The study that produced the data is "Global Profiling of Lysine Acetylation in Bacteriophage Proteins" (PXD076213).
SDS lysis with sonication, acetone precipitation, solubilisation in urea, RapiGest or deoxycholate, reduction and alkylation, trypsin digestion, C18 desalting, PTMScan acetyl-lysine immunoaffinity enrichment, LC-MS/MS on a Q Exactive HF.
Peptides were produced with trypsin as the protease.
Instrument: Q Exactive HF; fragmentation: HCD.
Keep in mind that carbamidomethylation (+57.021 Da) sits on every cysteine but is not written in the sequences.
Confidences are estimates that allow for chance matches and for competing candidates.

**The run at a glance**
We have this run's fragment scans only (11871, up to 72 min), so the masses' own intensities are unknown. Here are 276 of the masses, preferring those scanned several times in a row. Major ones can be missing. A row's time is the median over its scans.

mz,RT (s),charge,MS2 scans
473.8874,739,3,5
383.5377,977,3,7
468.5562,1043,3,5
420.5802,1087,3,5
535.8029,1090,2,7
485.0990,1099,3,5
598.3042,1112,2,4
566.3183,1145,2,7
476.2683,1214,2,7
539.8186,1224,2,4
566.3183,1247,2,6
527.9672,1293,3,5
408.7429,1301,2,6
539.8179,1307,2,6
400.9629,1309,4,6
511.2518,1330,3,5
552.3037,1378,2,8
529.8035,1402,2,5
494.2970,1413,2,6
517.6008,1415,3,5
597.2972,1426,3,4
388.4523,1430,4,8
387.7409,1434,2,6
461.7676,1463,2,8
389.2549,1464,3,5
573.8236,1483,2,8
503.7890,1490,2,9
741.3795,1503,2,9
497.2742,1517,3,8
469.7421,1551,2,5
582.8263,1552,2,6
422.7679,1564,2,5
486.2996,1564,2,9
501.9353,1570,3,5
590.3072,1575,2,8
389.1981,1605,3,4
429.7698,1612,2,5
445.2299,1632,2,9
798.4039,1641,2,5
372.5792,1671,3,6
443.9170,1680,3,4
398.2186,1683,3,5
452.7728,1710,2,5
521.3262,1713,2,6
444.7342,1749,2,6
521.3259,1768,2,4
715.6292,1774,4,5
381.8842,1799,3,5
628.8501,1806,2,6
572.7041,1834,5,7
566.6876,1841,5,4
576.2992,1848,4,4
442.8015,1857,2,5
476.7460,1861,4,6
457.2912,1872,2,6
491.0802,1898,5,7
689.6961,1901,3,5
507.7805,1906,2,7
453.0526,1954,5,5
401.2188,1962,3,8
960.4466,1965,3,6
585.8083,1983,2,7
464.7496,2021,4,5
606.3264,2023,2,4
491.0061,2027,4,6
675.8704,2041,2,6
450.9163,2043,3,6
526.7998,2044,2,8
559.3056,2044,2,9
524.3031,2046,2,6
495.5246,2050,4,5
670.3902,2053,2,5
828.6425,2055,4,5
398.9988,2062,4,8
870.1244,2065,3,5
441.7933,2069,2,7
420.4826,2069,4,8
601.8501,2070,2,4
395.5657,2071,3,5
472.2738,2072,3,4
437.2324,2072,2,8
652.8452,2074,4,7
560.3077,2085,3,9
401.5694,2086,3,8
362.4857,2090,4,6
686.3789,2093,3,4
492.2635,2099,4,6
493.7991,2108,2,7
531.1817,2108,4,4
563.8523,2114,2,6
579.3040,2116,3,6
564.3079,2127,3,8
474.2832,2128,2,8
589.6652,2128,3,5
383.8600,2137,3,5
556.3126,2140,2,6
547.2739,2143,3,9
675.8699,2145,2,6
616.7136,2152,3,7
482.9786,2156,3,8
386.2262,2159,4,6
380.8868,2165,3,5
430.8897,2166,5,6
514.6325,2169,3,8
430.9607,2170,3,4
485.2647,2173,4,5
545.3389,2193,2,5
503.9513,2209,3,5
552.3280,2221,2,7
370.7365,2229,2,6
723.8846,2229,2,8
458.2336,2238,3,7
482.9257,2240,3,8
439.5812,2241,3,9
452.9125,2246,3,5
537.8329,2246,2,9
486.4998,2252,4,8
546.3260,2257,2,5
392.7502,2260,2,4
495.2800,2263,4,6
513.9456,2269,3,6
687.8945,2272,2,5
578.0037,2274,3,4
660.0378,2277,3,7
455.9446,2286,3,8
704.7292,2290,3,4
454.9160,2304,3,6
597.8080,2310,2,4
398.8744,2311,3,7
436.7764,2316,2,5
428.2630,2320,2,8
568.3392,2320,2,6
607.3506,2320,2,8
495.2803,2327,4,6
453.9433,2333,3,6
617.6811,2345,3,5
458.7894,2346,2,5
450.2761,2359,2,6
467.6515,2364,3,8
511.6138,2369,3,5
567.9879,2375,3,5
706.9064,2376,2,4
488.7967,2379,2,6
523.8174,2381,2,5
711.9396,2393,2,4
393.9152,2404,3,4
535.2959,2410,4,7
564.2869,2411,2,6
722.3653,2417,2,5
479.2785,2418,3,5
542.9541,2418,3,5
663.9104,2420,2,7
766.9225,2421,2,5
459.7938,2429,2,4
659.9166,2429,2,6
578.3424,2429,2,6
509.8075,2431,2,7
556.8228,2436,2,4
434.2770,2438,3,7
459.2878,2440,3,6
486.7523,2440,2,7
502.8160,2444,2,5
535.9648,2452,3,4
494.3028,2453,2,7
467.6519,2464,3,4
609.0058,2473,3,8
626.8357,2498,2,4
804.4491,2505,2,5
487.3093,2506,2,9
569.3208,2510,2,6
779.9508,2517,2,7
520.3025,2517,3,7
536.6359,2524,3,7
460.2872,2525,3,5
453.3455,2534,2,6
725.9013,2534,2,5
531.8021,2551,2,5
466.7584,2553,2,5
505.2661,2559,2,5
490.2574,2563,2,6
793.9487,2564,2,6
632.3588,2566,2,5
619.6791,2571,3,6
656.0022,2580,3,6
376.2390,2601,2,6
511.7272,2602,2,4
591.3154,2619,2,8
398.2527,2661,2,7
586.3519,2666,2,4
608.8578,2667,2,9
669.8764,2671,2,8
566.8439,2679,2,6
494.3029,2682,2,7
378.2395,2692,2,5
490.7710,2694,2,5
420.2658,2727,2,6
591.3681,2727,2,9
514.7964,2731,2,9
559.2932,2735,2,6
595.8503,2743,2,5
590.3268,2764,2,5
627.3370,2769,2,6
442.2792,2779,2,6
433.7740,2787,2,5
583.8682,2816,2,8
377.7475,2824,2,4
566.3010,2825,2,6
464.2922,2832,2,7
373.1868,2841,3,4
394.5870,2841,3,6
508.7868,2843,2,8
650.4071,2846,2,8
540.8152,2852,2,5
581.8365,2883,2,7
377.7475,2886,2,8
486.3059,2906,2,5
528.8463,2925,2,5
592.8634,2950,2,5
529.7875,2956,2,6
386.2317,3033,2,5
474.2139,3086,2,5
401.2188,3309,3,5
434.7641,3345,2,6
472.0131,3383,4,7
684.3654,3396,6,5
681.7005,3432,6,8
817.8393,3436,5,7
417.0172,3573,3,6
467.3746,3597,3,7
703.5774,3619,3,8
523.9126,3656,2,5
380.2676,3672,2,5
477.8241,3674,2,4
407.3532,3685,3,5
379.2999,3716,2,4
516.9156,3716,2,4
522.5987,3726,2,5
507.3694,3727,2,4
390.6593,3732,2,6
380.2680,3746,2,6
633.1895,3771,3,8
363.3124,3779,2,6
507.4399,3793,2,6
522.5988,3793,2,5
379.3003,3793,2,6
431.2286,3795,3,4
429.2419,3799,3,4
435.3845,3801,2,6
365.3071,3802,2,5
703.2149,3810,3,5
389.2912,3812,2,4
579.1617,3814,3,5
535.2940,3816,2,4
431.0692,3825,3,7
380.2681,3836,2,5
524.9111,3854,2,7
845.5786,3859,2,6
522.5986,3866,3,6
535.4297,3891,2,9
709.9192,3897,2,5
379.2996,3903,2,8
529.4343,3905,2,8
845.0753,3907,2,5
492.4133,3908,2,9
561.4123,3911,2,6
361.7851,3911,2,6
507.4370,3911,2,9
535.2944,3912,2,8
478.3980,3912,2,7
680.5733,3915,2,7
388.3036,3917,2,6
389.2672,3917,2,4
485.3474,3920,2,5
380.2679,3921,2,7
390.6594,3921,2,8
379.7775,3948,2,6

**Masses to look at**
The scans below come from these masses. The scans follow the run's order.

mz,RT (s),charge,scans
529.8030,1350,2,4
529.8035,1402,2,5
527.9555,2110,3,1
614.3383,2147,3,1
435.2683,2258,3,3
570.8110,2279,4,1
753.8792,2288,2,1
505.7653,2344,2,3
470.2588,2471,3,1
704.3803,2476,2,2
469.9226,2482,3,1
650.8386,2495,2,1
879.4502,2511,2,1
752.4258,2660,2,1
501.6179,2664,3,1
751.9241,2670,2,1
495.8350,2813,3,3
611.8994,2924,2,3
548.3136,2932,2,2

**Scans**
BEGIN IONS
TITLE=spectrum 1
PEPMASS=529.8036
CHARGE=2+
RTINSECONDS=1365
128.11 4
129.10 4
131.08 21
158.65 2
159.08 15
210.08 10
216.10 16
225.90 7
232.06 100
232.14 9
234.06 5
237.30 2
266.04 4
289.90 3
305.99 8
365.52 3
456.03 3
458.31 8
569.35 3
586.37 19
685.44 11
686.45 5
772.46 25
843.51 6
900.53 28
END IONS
Top hit: SAGASVQLLGR 99%
What each peak is:
a2	131.08
b2	159.08
b3	216.10
y2	232.14
y4	458.31
y5-NH3	569.35
y5	586.37
y6	685.44
y7	772.46
y8	843.51
y9	900.53

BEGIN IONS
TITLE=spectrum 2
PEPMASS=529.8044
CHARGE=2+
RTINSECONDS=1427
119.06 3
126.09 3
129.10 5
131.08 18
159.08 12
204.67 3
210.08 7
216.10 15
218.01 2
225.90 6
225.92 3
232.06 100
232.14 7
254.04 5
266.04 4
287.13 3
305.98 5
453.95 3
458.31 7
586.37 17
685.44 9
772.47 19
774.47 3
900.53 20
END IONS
The same precursor as scan 1. The peaks in common include scan 1's b2, b3, y2, y4, y5, y6, y7 and y9.
Top hit: SAGASVQLLGR 99%
What each peak is:
a2	131.08
b2	159.08
b3	216.10
y2	232.14
b4	287.13
y4	458.31
y5	586.37
y6	685.44
y7	772.47
y9	900.53

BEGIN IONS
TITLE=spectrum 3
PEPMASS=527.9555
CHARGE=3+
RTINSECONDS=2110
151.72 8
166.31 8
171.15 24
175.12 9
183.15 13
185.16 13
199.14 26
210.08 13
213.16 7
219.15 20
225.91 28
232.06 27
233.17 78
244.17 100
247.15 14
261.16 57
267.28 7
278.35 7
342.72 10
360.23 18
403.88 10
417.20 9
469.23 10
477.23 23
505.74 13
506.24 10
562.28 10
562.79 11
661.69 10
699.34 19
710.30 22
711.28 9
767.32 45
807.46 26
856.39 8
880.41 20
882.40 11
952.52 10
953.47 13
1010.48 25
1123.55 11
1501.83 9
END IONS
Top hit: LFVVIGPCSIHDPK 50%; alternatively IFVVIGPCSIHDPK 50%
The sequence fits with Ile and with Leu.
What each peak is, taking the likeliest candidate:
internal VV-CO	171.15
internal VI-CO	185.16
internal VV	199.14
internal VI	213.16
internal FV-CO	219.15
a2	233.17
y2	244.17
internal FV	247.15
b2	261.16
b3	360.23
y8²⁺	477.23
y9²⁺	505.74
y10²⁺	562.28
y10²⁺+i	562.79
internal PCSIHD	710.30
y7	856.39
y8	953.47
y9	1010.48
y10	1123.55

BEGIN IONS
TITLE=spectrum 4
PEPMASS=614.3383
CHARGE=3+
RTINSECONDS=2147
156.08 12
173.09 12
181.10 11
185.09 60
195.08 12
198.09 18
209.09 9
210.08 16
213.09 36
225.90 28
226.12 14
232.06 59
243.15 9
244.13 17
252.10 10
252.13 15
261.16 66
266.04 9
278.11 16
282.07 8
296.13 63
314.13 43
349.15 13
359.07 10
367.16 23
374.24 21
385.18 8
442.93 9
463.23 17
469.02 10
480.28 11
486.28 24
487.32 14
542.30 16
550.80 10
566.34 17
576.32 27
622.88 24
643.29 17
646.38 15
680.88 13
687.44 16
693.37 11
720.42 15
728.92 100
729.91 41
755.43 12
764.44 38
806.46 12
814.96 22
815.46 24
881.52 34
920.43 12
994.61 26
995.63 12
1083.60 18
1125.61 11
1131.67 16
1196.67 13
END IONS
Top hit: DPTAPDLHLGHTVLINK 99%
What each peak is:
internal TA	173.09
a2	185.09
b2-H2O	195.08
b2	213.09
y2-H2O	243.15
y2-NH3	244.13
y2	261.16
b3-H2O	296.13
b3	314.13
b4-H2O	367.16
y3	374.24
b4	385.18
internal PDLH	463.23
y4	487.32
y10²⁺	566.34
y11²⁺	622.88
y6	687.44
y13²⁺	728.92
y14-H2O²⁺	755.43
y14²⁺	764.44
y15-NH3²⁺	806.46
y15²⁺	814.96
y15²⁺+i	815.46
y8	881.52
y9	994.61
y10	1131.67

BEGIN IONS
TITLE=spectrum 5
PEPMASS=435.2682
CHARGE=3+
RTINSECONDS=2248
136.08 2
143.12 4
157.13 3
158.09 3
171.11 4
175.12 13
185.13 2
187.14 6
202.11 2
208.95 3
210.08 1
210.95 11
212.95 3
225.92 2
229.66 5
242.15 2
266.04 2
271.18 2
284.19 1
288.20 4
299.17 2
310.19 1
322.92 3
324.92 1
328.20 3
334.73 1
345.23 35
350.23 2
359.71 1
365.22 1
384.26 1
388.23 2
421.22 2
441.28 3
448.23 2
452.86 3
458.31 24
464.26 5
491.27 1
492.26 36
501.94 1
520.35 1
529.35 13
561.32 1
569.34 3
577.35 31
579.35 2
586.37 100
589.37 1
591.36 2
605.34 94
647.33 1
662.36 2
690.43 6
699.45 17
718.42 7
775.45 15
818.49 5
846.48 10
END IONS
Top hit: RYTALIGALGLR 99%
What each peak is:
imm. Y	136.08
internal IG-CO	143.12
internal AL-CO	157.13
y1-NH3	158.09
internal IG	171.11
y1	175.12
internal AL	185.13
b3-H2O²⁺	202.11
y4²⁺	229.66
internal IGA	242.15
y2-NH3	271.18
y2	288.20
internal GALG	299.17
y3-NH3	328.20
y3	345.23
y7²⁺	350.23
b6²⁺	359.71
b7²⁺	388.23
b3	421.22
y4-NH3	441.28
y4	458.31
a4	464.26
b4	492.26
y5	529.35
y6-NH3	569.34
a5	577.35
y6	586.37
b5	605.34
a6	690.43
y7	699.45
b6	718.42
b7	775.45
a8	818.49
b8	846.48

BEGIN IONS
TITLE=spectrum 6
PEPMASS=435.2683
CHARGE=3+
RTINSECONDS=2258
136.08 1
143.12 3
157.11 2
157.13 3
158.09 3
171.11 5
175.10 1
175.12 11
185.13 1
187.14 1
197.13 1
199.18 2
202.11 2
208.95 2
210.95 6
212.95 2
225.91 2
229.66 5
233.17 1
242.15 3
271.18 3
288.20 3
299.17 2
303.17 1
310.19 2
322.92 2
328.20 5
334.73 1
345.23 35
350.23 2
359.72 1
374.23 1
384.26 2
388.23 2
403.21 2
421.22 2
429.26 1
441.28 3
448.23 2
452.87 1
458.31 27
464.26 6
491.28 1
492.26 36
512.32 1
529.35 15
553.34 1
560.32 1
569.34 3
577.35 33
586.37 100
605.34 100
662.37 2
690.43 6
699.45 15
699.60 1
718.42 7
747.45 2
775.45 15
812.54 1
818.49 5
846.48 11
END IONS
Same precursor as scan 5 and at about the same time. Shared peaks include scan 5's y2, y3, y4, y4²⁺, y5, y6, y7 and y7²⁺.
Top hit: RYTALIGALGLR 99%
What each peak is:
imm. Y	136.08
internal IG-CO	143.12
y1-H2O	157.11
internal AL-CO	157.13
y1-NH3	158.09
internal IG	171.11
y1	175.12
internal AL	185.13
b3-H2O²⁺	202.11
y4²⁺	229.66
internal IGA	242.15
y2-NH3	271.18
y2	288.20
internal GALG	299.17
b5²⁺	303.17
y3-NH3	328.20
y3	345.23
y7²⁺	350.23
b6²⁺	359.72
b7²⁺	388.23
b3-H2O	403.21
b3	421.22
parent-H2O³⁺	429.26
y4-NH3	441.28
y4	458.31
a4	464.26
b4	492.26
y5-NH3	512.32
y5	529.35
y6-NH3	569.34
a5	577.35
y6	586.37
b5	605.34
a6	690.43
y7	699.45
b6	718.42
a7	747.45
b7	775.45
y8	812.54
a8	818.49
b8	846.48

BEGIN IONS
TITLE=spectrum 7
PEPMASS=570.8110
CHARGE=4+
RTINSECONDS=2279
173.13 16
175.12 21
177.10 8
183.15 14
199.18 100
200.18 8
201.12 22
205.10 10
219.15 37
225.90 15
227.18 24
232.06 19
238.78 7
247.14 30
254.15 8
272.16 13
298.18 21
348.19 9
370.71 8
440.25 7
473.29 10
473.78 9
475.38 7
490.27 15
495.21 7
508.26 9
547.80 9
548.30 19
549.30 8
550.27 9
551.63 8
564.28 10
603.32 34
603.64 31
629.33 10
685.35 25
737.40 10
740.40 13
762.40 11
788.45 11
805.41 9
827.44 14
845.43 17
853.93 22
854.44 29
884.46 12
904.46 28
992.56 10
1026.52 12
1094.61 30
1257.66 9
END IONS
Top hit: LIFVTPSHQYPLGSHLSLDR 99%
What each peak is:
internal VT-CO	173.13
y1	175.12
a2	199.18
internal VT	201.12
internal FV-CO	219.15
b2	227.18
internal FV	247.14
internal VTP	298.18
internal FVT	348.19
y6²⁺	370.71
y4	490.27
y13³⁺	508.26
y10²⁺	547.80
y16³⁺	603.32
y11²⁺	629.33
y18³⁺	685.35
y6	740.40
b14-NH3²⁺	762.40
y14²⁺	805.41
y7	827.44
y15-NH3²⁺	845.43
y15²⁺	853.93
y15²⁺+i	854.44
y8	884.46
y16²⁺	904.46
y10	1094.61
y11	1257.66

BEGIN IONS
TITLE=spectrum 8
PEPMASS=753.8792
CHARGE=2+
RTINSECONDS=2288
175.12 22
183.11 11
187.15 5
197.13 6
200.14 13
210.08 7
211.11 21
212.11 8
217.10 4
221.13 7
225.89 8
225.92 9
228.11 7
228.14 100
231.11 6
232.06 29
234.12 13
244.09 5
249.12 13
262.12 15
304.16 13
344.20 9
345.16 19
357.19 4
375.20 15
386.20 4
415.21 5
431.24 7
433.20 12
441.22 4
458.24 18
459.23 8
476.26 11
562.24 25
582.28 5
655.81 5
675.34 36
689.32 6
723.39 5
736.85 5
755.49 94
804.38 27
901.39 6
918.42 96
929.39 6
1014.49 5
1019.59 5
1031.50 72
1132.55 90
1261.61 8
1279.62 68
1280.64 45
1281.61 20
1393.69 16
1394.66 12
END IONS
Top hit: INFTLNELEEER 99%
What each peak is:
y1	175.12
a2	200.14
b2-NH3	211.11
internal FT-CO	221.13
b2	228.14
internal FT-H2O	231.11
internal NF-CO	234.12
internal NE	244.09
internal FT	249.12
internal NF	262.12
y2	304.16
b3-H2O	357.19
b3	375.20
y3	433.20
b4-H2O	458.24
b4-NH3	459.23
b4	476.26
y4	562.24
y5	675.34
y6	804.38
y7-NH3	901.39
y7	918.42
y8-NH3	1014.49
y8	1031.50
y9	1132.55
y10-H2O	1261.61
y10	1279.62
y11	1393.69

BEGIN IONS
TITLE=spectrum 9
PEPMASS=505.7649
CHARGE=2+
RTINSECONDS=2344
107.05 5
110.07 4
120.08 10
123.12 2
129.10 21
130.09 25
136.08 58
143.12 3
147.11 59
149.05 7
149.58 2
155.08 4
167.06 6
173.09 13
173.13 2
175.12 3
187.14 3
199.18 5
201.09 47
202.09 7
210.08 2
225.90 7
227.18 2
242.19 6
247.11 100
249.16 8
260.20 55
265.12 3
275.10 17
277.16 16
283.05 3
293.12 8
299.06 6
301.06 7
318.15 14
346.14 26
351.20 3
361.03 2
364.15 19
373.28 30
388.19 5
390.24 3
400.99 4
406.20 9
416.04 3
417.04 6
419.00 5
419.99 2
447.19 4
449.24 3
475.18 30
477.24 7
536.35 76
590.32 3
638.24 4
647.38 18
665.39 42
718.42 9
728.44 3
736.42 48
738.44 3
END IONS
Top hit: (pyro)-QYAEYLLK 99%
What each peak is:
y1-H2O	129.10
y1-NH3	130.09
imm. Y	136.08
y1	147.11
internal AE-CO	173.09
internal LL-CO	199.18
internal AE	201.09
internal LL	227.18
y2-H2O	242.19
a2	247.11
internal YL-CO	249.16
y2	260.20
internal EY-CO	265.12
b2	275.10
internal YL	277.16
internal EY	293.12
a3	318.15
b3	346.14
internal YAE	364.15
y3	373.28
internal EYL-H2O	388.19
internal YLL	390.24
internal EYL	406.20
a4	447.19
b4	475.18
internal AEYL	477.24
y4	536.35
b5	638.24
y5-H2O	647.38
y5	665.39
y6-H2O	718.42
y6	736.42

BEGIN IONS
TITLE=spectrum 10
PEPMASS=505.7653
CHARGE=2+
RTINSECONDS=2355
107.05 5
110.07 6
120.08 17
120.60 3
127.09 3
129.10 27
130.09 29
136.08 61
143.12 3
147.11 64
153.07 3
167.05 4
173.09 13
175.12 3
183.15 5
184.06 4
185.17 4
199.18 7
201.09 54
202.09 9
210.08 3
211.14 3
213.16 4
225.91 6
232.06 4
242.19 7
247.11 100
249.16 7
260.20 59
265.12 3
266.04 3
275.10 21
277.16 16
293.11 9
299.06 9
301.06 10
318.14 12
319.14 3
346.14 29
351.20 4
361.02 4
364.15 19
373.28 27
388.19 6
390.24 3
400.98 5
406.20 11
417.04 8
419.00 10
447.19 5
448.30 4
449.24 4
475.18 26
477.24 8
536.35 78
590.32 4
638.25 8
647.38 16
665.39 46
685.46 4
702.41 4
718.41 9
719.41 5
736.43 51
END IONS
The same precursor as scan 9 and at about the same time. The peaks in common include scan 9's b4, b5, y1, y2, y3, y4, y5 and y6.
Top hit: (pyro)-QYAEYLLK 99%
What each peak is:
y1-H2O	129.10
y1-NH3	130.09
imm. Y	136.08
y1	147.11
internal AE-CO	173.09
internal AE	201.09
y2-H2O	242.19
a2	247.11
internal YL-CO	249.16
y2	260.20
internal EY-CO	265.12
b2	275.10
internal YL	277.16
internal EY	293.11
a3	318.14
b3	346.14
internal YAE	364.15
y3	373.28
internal EYL-H2O	388.19
internal YLL	390.24
internal EYL	406.20
a4	447.19
b4	475.18
internal AEYL	477.24
y4	536.35
b5	638.25
y5-H2O	647.38
y5	665.39
y6-H2O	718.41
y6-NH3	719.41
y6	736.43

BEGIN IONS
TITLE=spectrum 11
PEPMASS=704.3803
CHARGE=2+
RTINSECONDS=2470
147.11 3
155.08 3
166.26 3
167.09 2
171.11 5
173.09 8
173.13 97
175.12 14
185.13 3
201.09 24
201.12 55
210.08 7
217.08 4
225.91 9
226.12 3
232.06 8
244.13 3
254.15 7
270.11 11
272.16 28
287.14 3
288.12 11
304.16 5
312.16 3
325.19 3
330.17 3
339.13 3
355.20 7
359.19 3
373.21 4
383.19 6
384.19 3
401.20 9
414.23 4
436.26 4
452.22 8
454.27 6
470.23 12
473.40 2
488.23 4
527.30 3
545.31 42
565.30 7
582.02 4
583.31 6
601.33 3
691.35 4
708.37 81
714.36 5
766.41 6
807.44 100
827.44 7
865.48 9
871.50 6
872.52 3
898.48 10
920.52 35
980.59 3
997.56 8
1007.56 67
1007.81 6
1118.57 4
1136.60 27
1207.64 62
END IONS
Top hit: SIAESIVYGALER 99%
What each peak is:
internal AE-CO	173.09
a2	173.13
y1	175.12
internal IA	185.13
internal AE	201.09
b2	201.12
internal ES	217.08
b3-H2O	254.15
internal AES-H2O	270.11
b3	272.16
y2-NH3	287.14
internal AES	288.12
y2	304.16
internal ESI-H2O	312.16
internal ESI	330.17
a4	373.21
b4-H2O	383.19
b4	401.20
b5-H2O	470.23
y5-H2O	527.30
y5	545.31
b6-H2O	583.31
b6	601.33
y6-NH3	691.35
y6	708.37
y7	807.44
y8	920.52
y9	1007.56
y10	1136.60
y11	1207.64

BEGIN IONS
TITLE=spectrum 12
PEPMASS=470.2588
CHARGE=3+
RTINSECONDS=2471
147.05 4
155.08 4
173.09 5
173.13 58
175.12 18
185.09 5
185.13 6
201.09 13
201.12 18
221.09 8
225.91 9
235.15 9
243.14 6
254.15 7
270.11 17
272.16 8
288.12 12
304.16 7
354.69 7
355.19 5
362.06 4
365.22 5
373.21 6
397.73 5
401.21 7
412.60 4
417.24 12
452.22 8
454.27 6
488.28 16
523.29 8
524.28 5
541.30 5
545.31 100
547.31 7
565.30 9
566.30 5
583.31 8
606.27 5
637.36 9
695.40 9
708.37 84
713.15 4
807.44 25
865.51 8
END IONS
Top hit: SIAESIVYGALER with an M+1 precursor 99%
What each peak is:
internal AE-CO	173.09
a2	173.13
y1	175.12
internal IA	185.13
internal AE	201.09
b2	201.12
internal YG	221.09
internal LE	243.14
b3-H2O	254.15
internal AES-H2O	270.11
b3	272.16
internal AES	288.12
y2	304.16
y6²⁺	354.69
a4	373.21
b4	401.21
y3	417.24
y4	488.28
y5	545.31
b6-H2O	583.31
y6	708.37
y7	807.44

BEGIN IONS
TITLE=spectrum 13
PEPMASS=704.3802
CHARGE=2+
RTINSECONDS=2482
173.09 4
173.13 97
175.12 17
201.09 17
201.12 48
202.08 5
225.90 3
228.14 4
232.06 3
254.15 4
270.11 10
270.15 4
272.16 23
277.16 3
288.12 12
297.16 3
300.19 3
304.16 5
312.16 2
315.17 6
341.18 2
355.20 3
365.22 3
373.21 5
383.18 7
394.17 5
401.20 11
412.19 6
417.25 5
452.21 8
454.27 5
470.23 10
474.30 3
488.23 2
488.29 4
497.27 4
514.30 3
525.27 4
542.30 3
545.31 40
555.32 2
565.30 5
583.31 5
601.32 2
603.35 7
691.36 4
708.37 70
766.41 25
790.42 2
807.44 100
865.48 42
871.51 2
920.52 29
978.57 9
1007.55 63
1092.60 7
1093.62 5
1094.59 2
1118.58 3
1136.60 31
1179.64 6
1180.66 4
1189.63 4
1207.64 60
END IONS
Same precursor as scan 11 and at about the same time. Recurring here: that scan's y2, y5, y6, y7, y8, y9, y10 and y11.
Top hit: SIAESIVYGALER 99%
What each peak is:
internal AE-CO	173.09
a2	173.13
y1	175.12
internal AE	201.09
b2	201.12
b3-H2O	254.15
internal AES-H2O	270.11
b3	272.16
internal AES	288.12
internal SIV	300.19
y2	304.16
a4	373.21
b4	401.20
y3	417.25
b5-H2O	470.23
y5	545.31
b6-H2O	583.31
b6	601.32
y6	708.37
y7	807.44
y8	920.52
y9	1007.55
y10-H2O	1118.58
y10	1136.60
y11-H2O	1189.63
y11	1207.64

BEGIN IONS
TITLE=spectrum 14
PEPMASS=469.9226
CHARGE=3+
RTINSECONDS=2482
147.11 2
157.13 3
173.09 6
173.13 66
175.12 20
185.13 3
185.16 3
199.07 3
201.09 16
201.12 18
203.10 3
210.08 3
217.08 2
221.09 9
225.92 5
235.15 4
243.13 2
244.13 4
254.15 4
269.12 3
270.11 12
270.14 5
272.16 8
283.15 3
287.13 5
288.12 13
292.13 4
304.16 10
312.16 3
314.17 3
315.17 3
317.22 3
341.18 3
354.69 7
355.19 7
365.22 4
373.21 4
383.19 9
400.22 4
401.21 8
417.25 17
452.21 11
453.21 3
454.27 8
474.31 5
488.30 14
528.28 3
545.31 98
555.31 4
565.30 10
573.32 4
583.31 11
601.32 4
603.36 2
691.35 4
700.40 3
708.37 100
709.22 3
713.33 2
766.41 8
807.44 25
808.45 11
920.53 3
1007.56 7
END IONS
Same neutral mass as scan 11, at another charge and at about the same time. Shared peaks include that scan's b6, y1, y2, y5, y6, y7, y8 and y9.
Top hit: SIAESIVYGALER 99%
What each peak is:
internal IA-CO	157.13
internal AE-CO	173.09
a2	173.13
y1	175.12
internal IA	185.13
internal ES-H2O	199.07
internal AE	201.09
b2	201.12
internal ES	217.08
internal YG	221.09
internal LE	243.13
b3-H2O	254.15
internal AES-H2O	270.11
b3	272.16
y2-NH3	287.13
internal AES	288.12
internal YGA	292.13
y2	304.16
internal IAE	314.17
y6²⁺	354.69
a4	373.21
y3-NH3	400.22
b4	401.21
y3	417.25
y5-NH3	528.28
y5	545.31
a6	573.32
b6-H2O	583.31
b6	601.32
y6-NH3	691.35
y6	708.37
y7	807.44
y8	920.53
y9	1007.56

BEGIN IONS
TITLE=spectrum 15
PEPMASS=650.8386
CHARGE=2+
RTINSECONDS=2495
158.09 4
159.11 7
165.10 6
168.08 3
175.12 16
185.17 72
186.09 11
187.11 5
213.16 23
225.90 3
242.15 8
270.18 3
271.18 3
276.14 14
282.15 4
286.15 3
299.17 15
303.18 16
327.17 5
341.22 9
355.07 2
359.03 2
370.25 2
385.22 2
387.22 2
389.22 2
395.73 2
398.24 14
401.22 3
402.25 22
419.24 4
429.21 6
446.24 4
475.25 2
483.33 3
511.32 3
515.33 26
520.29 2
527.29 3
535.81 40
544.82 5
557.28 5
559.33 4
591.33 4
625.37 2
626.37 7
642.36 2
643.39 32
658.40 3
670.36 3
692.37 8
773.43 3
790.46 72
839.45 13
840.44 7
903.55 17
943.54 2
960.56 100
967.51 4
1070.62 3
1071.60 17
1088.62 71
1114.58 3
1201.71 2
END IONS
Top hit: SVFQFTATPFR 90%
What each peak is:
y1-NH3	158.09
a2	159.11
y1	175.12
b2	187.11
y3	419.24
y8-H2O²⁺	475.25
y4	520.29
y5	591.33
y6	692.37
y7	839.45
y8	967.51
y9	1114.58
Likely interfering peptide: VIQGLFQIVQR [z=2] - b2 213.16, y2 303.18, b3 341.22, b4 398.24, y3 402.25, b5 511.32, y4 515.33, y5 643.39, b6 658.40, y6 790.46, y7 903.55, y8 960.56, y9 1088.62, y10 1201.71

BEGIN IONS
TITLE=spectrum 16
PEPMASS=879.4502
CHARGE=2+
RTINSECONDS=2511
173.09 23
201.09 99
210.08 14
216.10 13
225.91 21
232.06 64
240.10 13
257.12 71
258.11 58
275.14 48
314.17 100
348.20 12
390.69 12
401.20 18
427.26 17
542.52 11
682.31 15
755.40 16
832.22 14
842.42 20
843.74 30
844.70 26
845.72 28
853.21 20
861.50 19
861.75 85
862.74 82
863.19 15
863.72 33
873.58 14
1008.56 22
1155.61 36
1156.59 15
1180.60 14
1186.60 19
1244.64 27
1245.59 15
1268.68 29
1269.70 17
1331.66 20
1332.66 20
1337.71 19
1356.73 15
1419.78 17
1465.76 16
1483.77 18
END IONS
Top hit: AEILSPLHFM(ox)LSQQQ 99%
What each peak is:
a2	173.09
b2	201.09
y2-H2O	257.12
y2-NH3	258.11
y2	275.14
b3	314.17
internal PLH	348.20
b4	427.26
b9	1008.56
b11	1268.68
y11	1331.66
y11+i	1332.66
b12-H2O	1337.71
b13-CH4SO	1419.78
b13-H2O	1465.76
b13	1483.77

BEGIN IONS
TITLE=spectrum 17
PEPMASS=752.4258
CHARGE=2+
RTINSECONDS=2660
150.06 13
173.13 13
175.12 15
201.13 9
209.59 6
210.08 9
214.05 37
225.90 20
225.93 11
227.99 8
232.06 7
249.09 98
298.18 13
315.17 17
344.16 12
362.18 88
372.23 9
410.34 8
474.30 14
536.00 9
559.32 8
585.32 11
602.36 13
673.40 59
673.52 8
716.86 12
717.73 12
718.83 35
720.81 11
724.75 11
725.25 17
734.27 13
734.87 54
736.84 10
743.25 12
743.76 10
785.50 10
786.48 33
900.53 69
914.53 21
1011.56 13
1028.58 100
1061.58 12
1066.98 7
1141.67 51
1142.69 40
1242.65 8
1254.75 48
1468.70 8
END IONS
Top hit: TM(ox)LLQNIAQSIVR with an M+1 precursor 99%
What each peak is:
internal SI-CO	173.13
y1	175.12
internal SI	201.13
b2	249.09
b3-CH4SO	298.18
b3-H2O	344.16
b3	362.18
y4	474.30
y5	602.36
y6	673.40
y7	786.48
y8	900.53
y9-NH3	1011.56
y9	1028.58
y10	1141.67
y11	1254.75

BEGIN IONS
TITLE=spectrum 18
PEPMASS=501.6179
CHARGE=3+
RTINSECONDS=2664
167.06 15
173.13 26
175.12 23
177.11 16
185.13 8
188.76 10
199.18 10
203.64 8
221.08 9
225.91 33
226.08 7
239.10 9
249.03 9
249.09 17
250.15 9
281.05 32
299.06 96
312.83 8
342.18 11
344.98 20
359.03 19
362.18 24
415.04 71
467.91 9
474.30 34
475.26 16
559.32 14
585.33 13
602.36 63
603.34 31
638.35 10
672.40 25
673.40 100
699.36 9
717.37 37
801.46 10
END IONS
Top hit: TM(ox)LLQNIAQSIVR 99%
What each peak is:
y1	175.12
b2	249.09
b3	362.18
y4	474.30
b4	475.26
y5-NH3	585.33
y5	602.36
y6	673.40
b6	717.37

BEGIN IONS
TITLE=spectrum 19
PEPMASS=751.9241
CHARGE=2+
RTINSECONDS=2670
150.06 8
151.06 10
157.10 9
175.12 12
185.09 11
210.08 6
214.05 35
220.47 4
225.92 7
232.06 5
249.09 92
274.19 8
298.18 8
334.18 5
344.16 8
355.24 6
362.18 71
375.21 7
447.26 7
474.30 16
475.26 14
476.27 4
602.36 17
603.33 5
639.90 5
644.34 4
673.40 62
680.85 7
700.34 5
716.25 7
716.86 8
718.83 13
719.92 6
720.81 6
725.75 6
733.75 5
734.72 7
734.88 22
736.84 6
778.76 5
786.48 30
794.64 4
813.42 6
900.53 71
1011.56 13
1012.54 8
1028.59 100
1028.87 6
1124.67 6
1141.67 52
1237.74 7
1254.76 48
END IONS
Same neutral mass as scan 18, in a different charge state and at about the same time. The peaks in common include scan 18's b2, b3, b4, y1, y4, y5 and y6.
Top hit: TM(ox)LLQNIAQSIVR 99%
What each peak is:
y1	175.12
b2-CH4SO	185.09
b2	249.09
y2	274.19
a3	334.18
b3-H2O	344.16
internal LLQ	355.24
b3	362.18
a4	447.26
y4	474.30
b4	475.26
y5	602.36
y6	673.40
b6-NH3	700.34
parent-CH4SO²⁺	719.92
y7	786.48
b7-NH3	813.42
y8	900.53
y9-NH3	1011.56
y9	1028.59
y10	1141.67
y11-NH3	1237.74
y11	1254.76

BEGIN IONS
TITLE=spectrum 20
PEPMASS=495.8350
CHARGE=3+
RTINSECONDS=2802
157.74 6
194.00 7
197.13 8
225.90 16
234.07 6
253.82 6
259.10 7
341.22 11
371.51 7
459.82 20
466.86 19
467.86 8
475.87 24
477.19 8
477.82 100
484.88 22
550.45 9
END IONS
Top hit: no confident match

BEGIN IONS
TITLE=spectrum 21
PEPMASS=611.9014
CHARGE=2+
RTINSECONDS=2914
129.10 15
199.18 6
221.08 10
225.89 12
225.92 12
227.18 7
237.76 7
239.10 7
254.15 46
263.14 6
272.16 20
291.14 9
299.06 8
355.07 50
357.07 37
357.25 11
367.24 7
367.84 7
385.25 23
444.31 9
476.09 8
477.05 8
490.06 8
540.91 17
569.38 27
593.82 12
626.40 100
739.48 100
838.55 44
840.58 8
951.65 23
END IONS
Top hit: ASILVLGPLLAR 90%
What each peak is:
internal IL-CO	199.18
internal IL	227.18
b3-H2O	254.15
b3	272.16
a4	357.25
b4-H2O	367.24
b4	385.25
y5	569.38
y6	626.40
y7	739.48
y8	838.55
y9	951.65

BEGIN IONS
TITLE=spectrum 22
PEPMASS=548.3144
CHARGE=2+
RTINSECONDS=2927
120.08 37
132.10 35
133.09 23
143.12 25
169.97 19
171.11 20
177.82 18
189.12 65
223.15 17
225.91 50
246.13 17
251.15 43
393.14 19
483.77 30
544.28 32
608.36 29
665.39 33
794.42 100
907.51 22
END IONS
Top hit: HLPFIGEIGL 99%
What each peak is:
imm. F	120.08
y1	132.10
y2-H2O	171.11
y2	189.12
a2	223.15
b2	251.15
internal PFIGE	544.28
b5	608.36
b6	665.39
b7	794.42
b8	907.51

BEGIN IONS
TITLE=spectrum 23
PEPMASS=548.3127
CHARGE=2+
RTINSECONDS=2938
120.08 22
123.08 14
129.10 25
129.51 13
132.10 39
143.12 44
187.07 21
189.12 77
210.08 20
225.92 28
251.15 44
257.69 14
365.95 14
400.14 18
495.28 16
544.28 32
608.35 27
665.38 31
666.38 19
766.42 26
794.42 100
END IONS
The same precursor as scan 22 and at about the same time. Shared peaks include that scan's b2, b5, b6, b7, y1 and y2.
Top hit: HLPFIGEIGL 99%
What each peak is:
imm. F	120.08
y1	132.10
internal GE	187.07
y2	189.12
b2	251.15
b4	495.28
internal PFIGE	544.28
b5	608.35
b6	665.38
b7	794.42

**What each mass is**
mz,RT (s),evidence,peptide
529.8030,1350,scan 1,SAGASVQLLGR
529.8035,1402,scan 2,SAGASVQLLGR
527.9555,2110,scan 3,LFVVIGPCSIHDPK (I or L uncertain)
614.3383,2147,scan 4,DPTAPDLHLGHTVLINK
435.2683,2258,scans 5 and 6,RYTALIGALGLR
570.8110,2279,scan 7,LIFVTPSHQYPLGSHLSLDR
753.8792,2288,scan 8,INFTLNELEEER
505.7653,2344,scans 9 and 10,(pyro)-QYAEYLLK
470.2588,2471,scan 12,SIAESIVYGALER with an M+1 precursor
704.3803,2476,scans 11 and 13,SIAESIVYGALER
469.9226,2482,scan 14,SIAESIVYGALER
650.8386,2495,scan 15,SVFQFTATPFR
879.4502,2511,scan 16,AEILSPLHFM(ox)LSQQQ
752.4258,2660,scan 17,TM(ox)LLQNIAQSIVR with an M+1 precursor
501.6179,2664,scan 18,TM(ox)LLQNIAQSIVR
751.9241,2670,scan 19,TM(ox)LLQNIAQSIVR
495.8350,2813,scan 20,unassigned
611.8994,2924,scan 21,ASILVLGPLLAR
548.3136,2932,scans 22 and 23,HLPFIGEIGL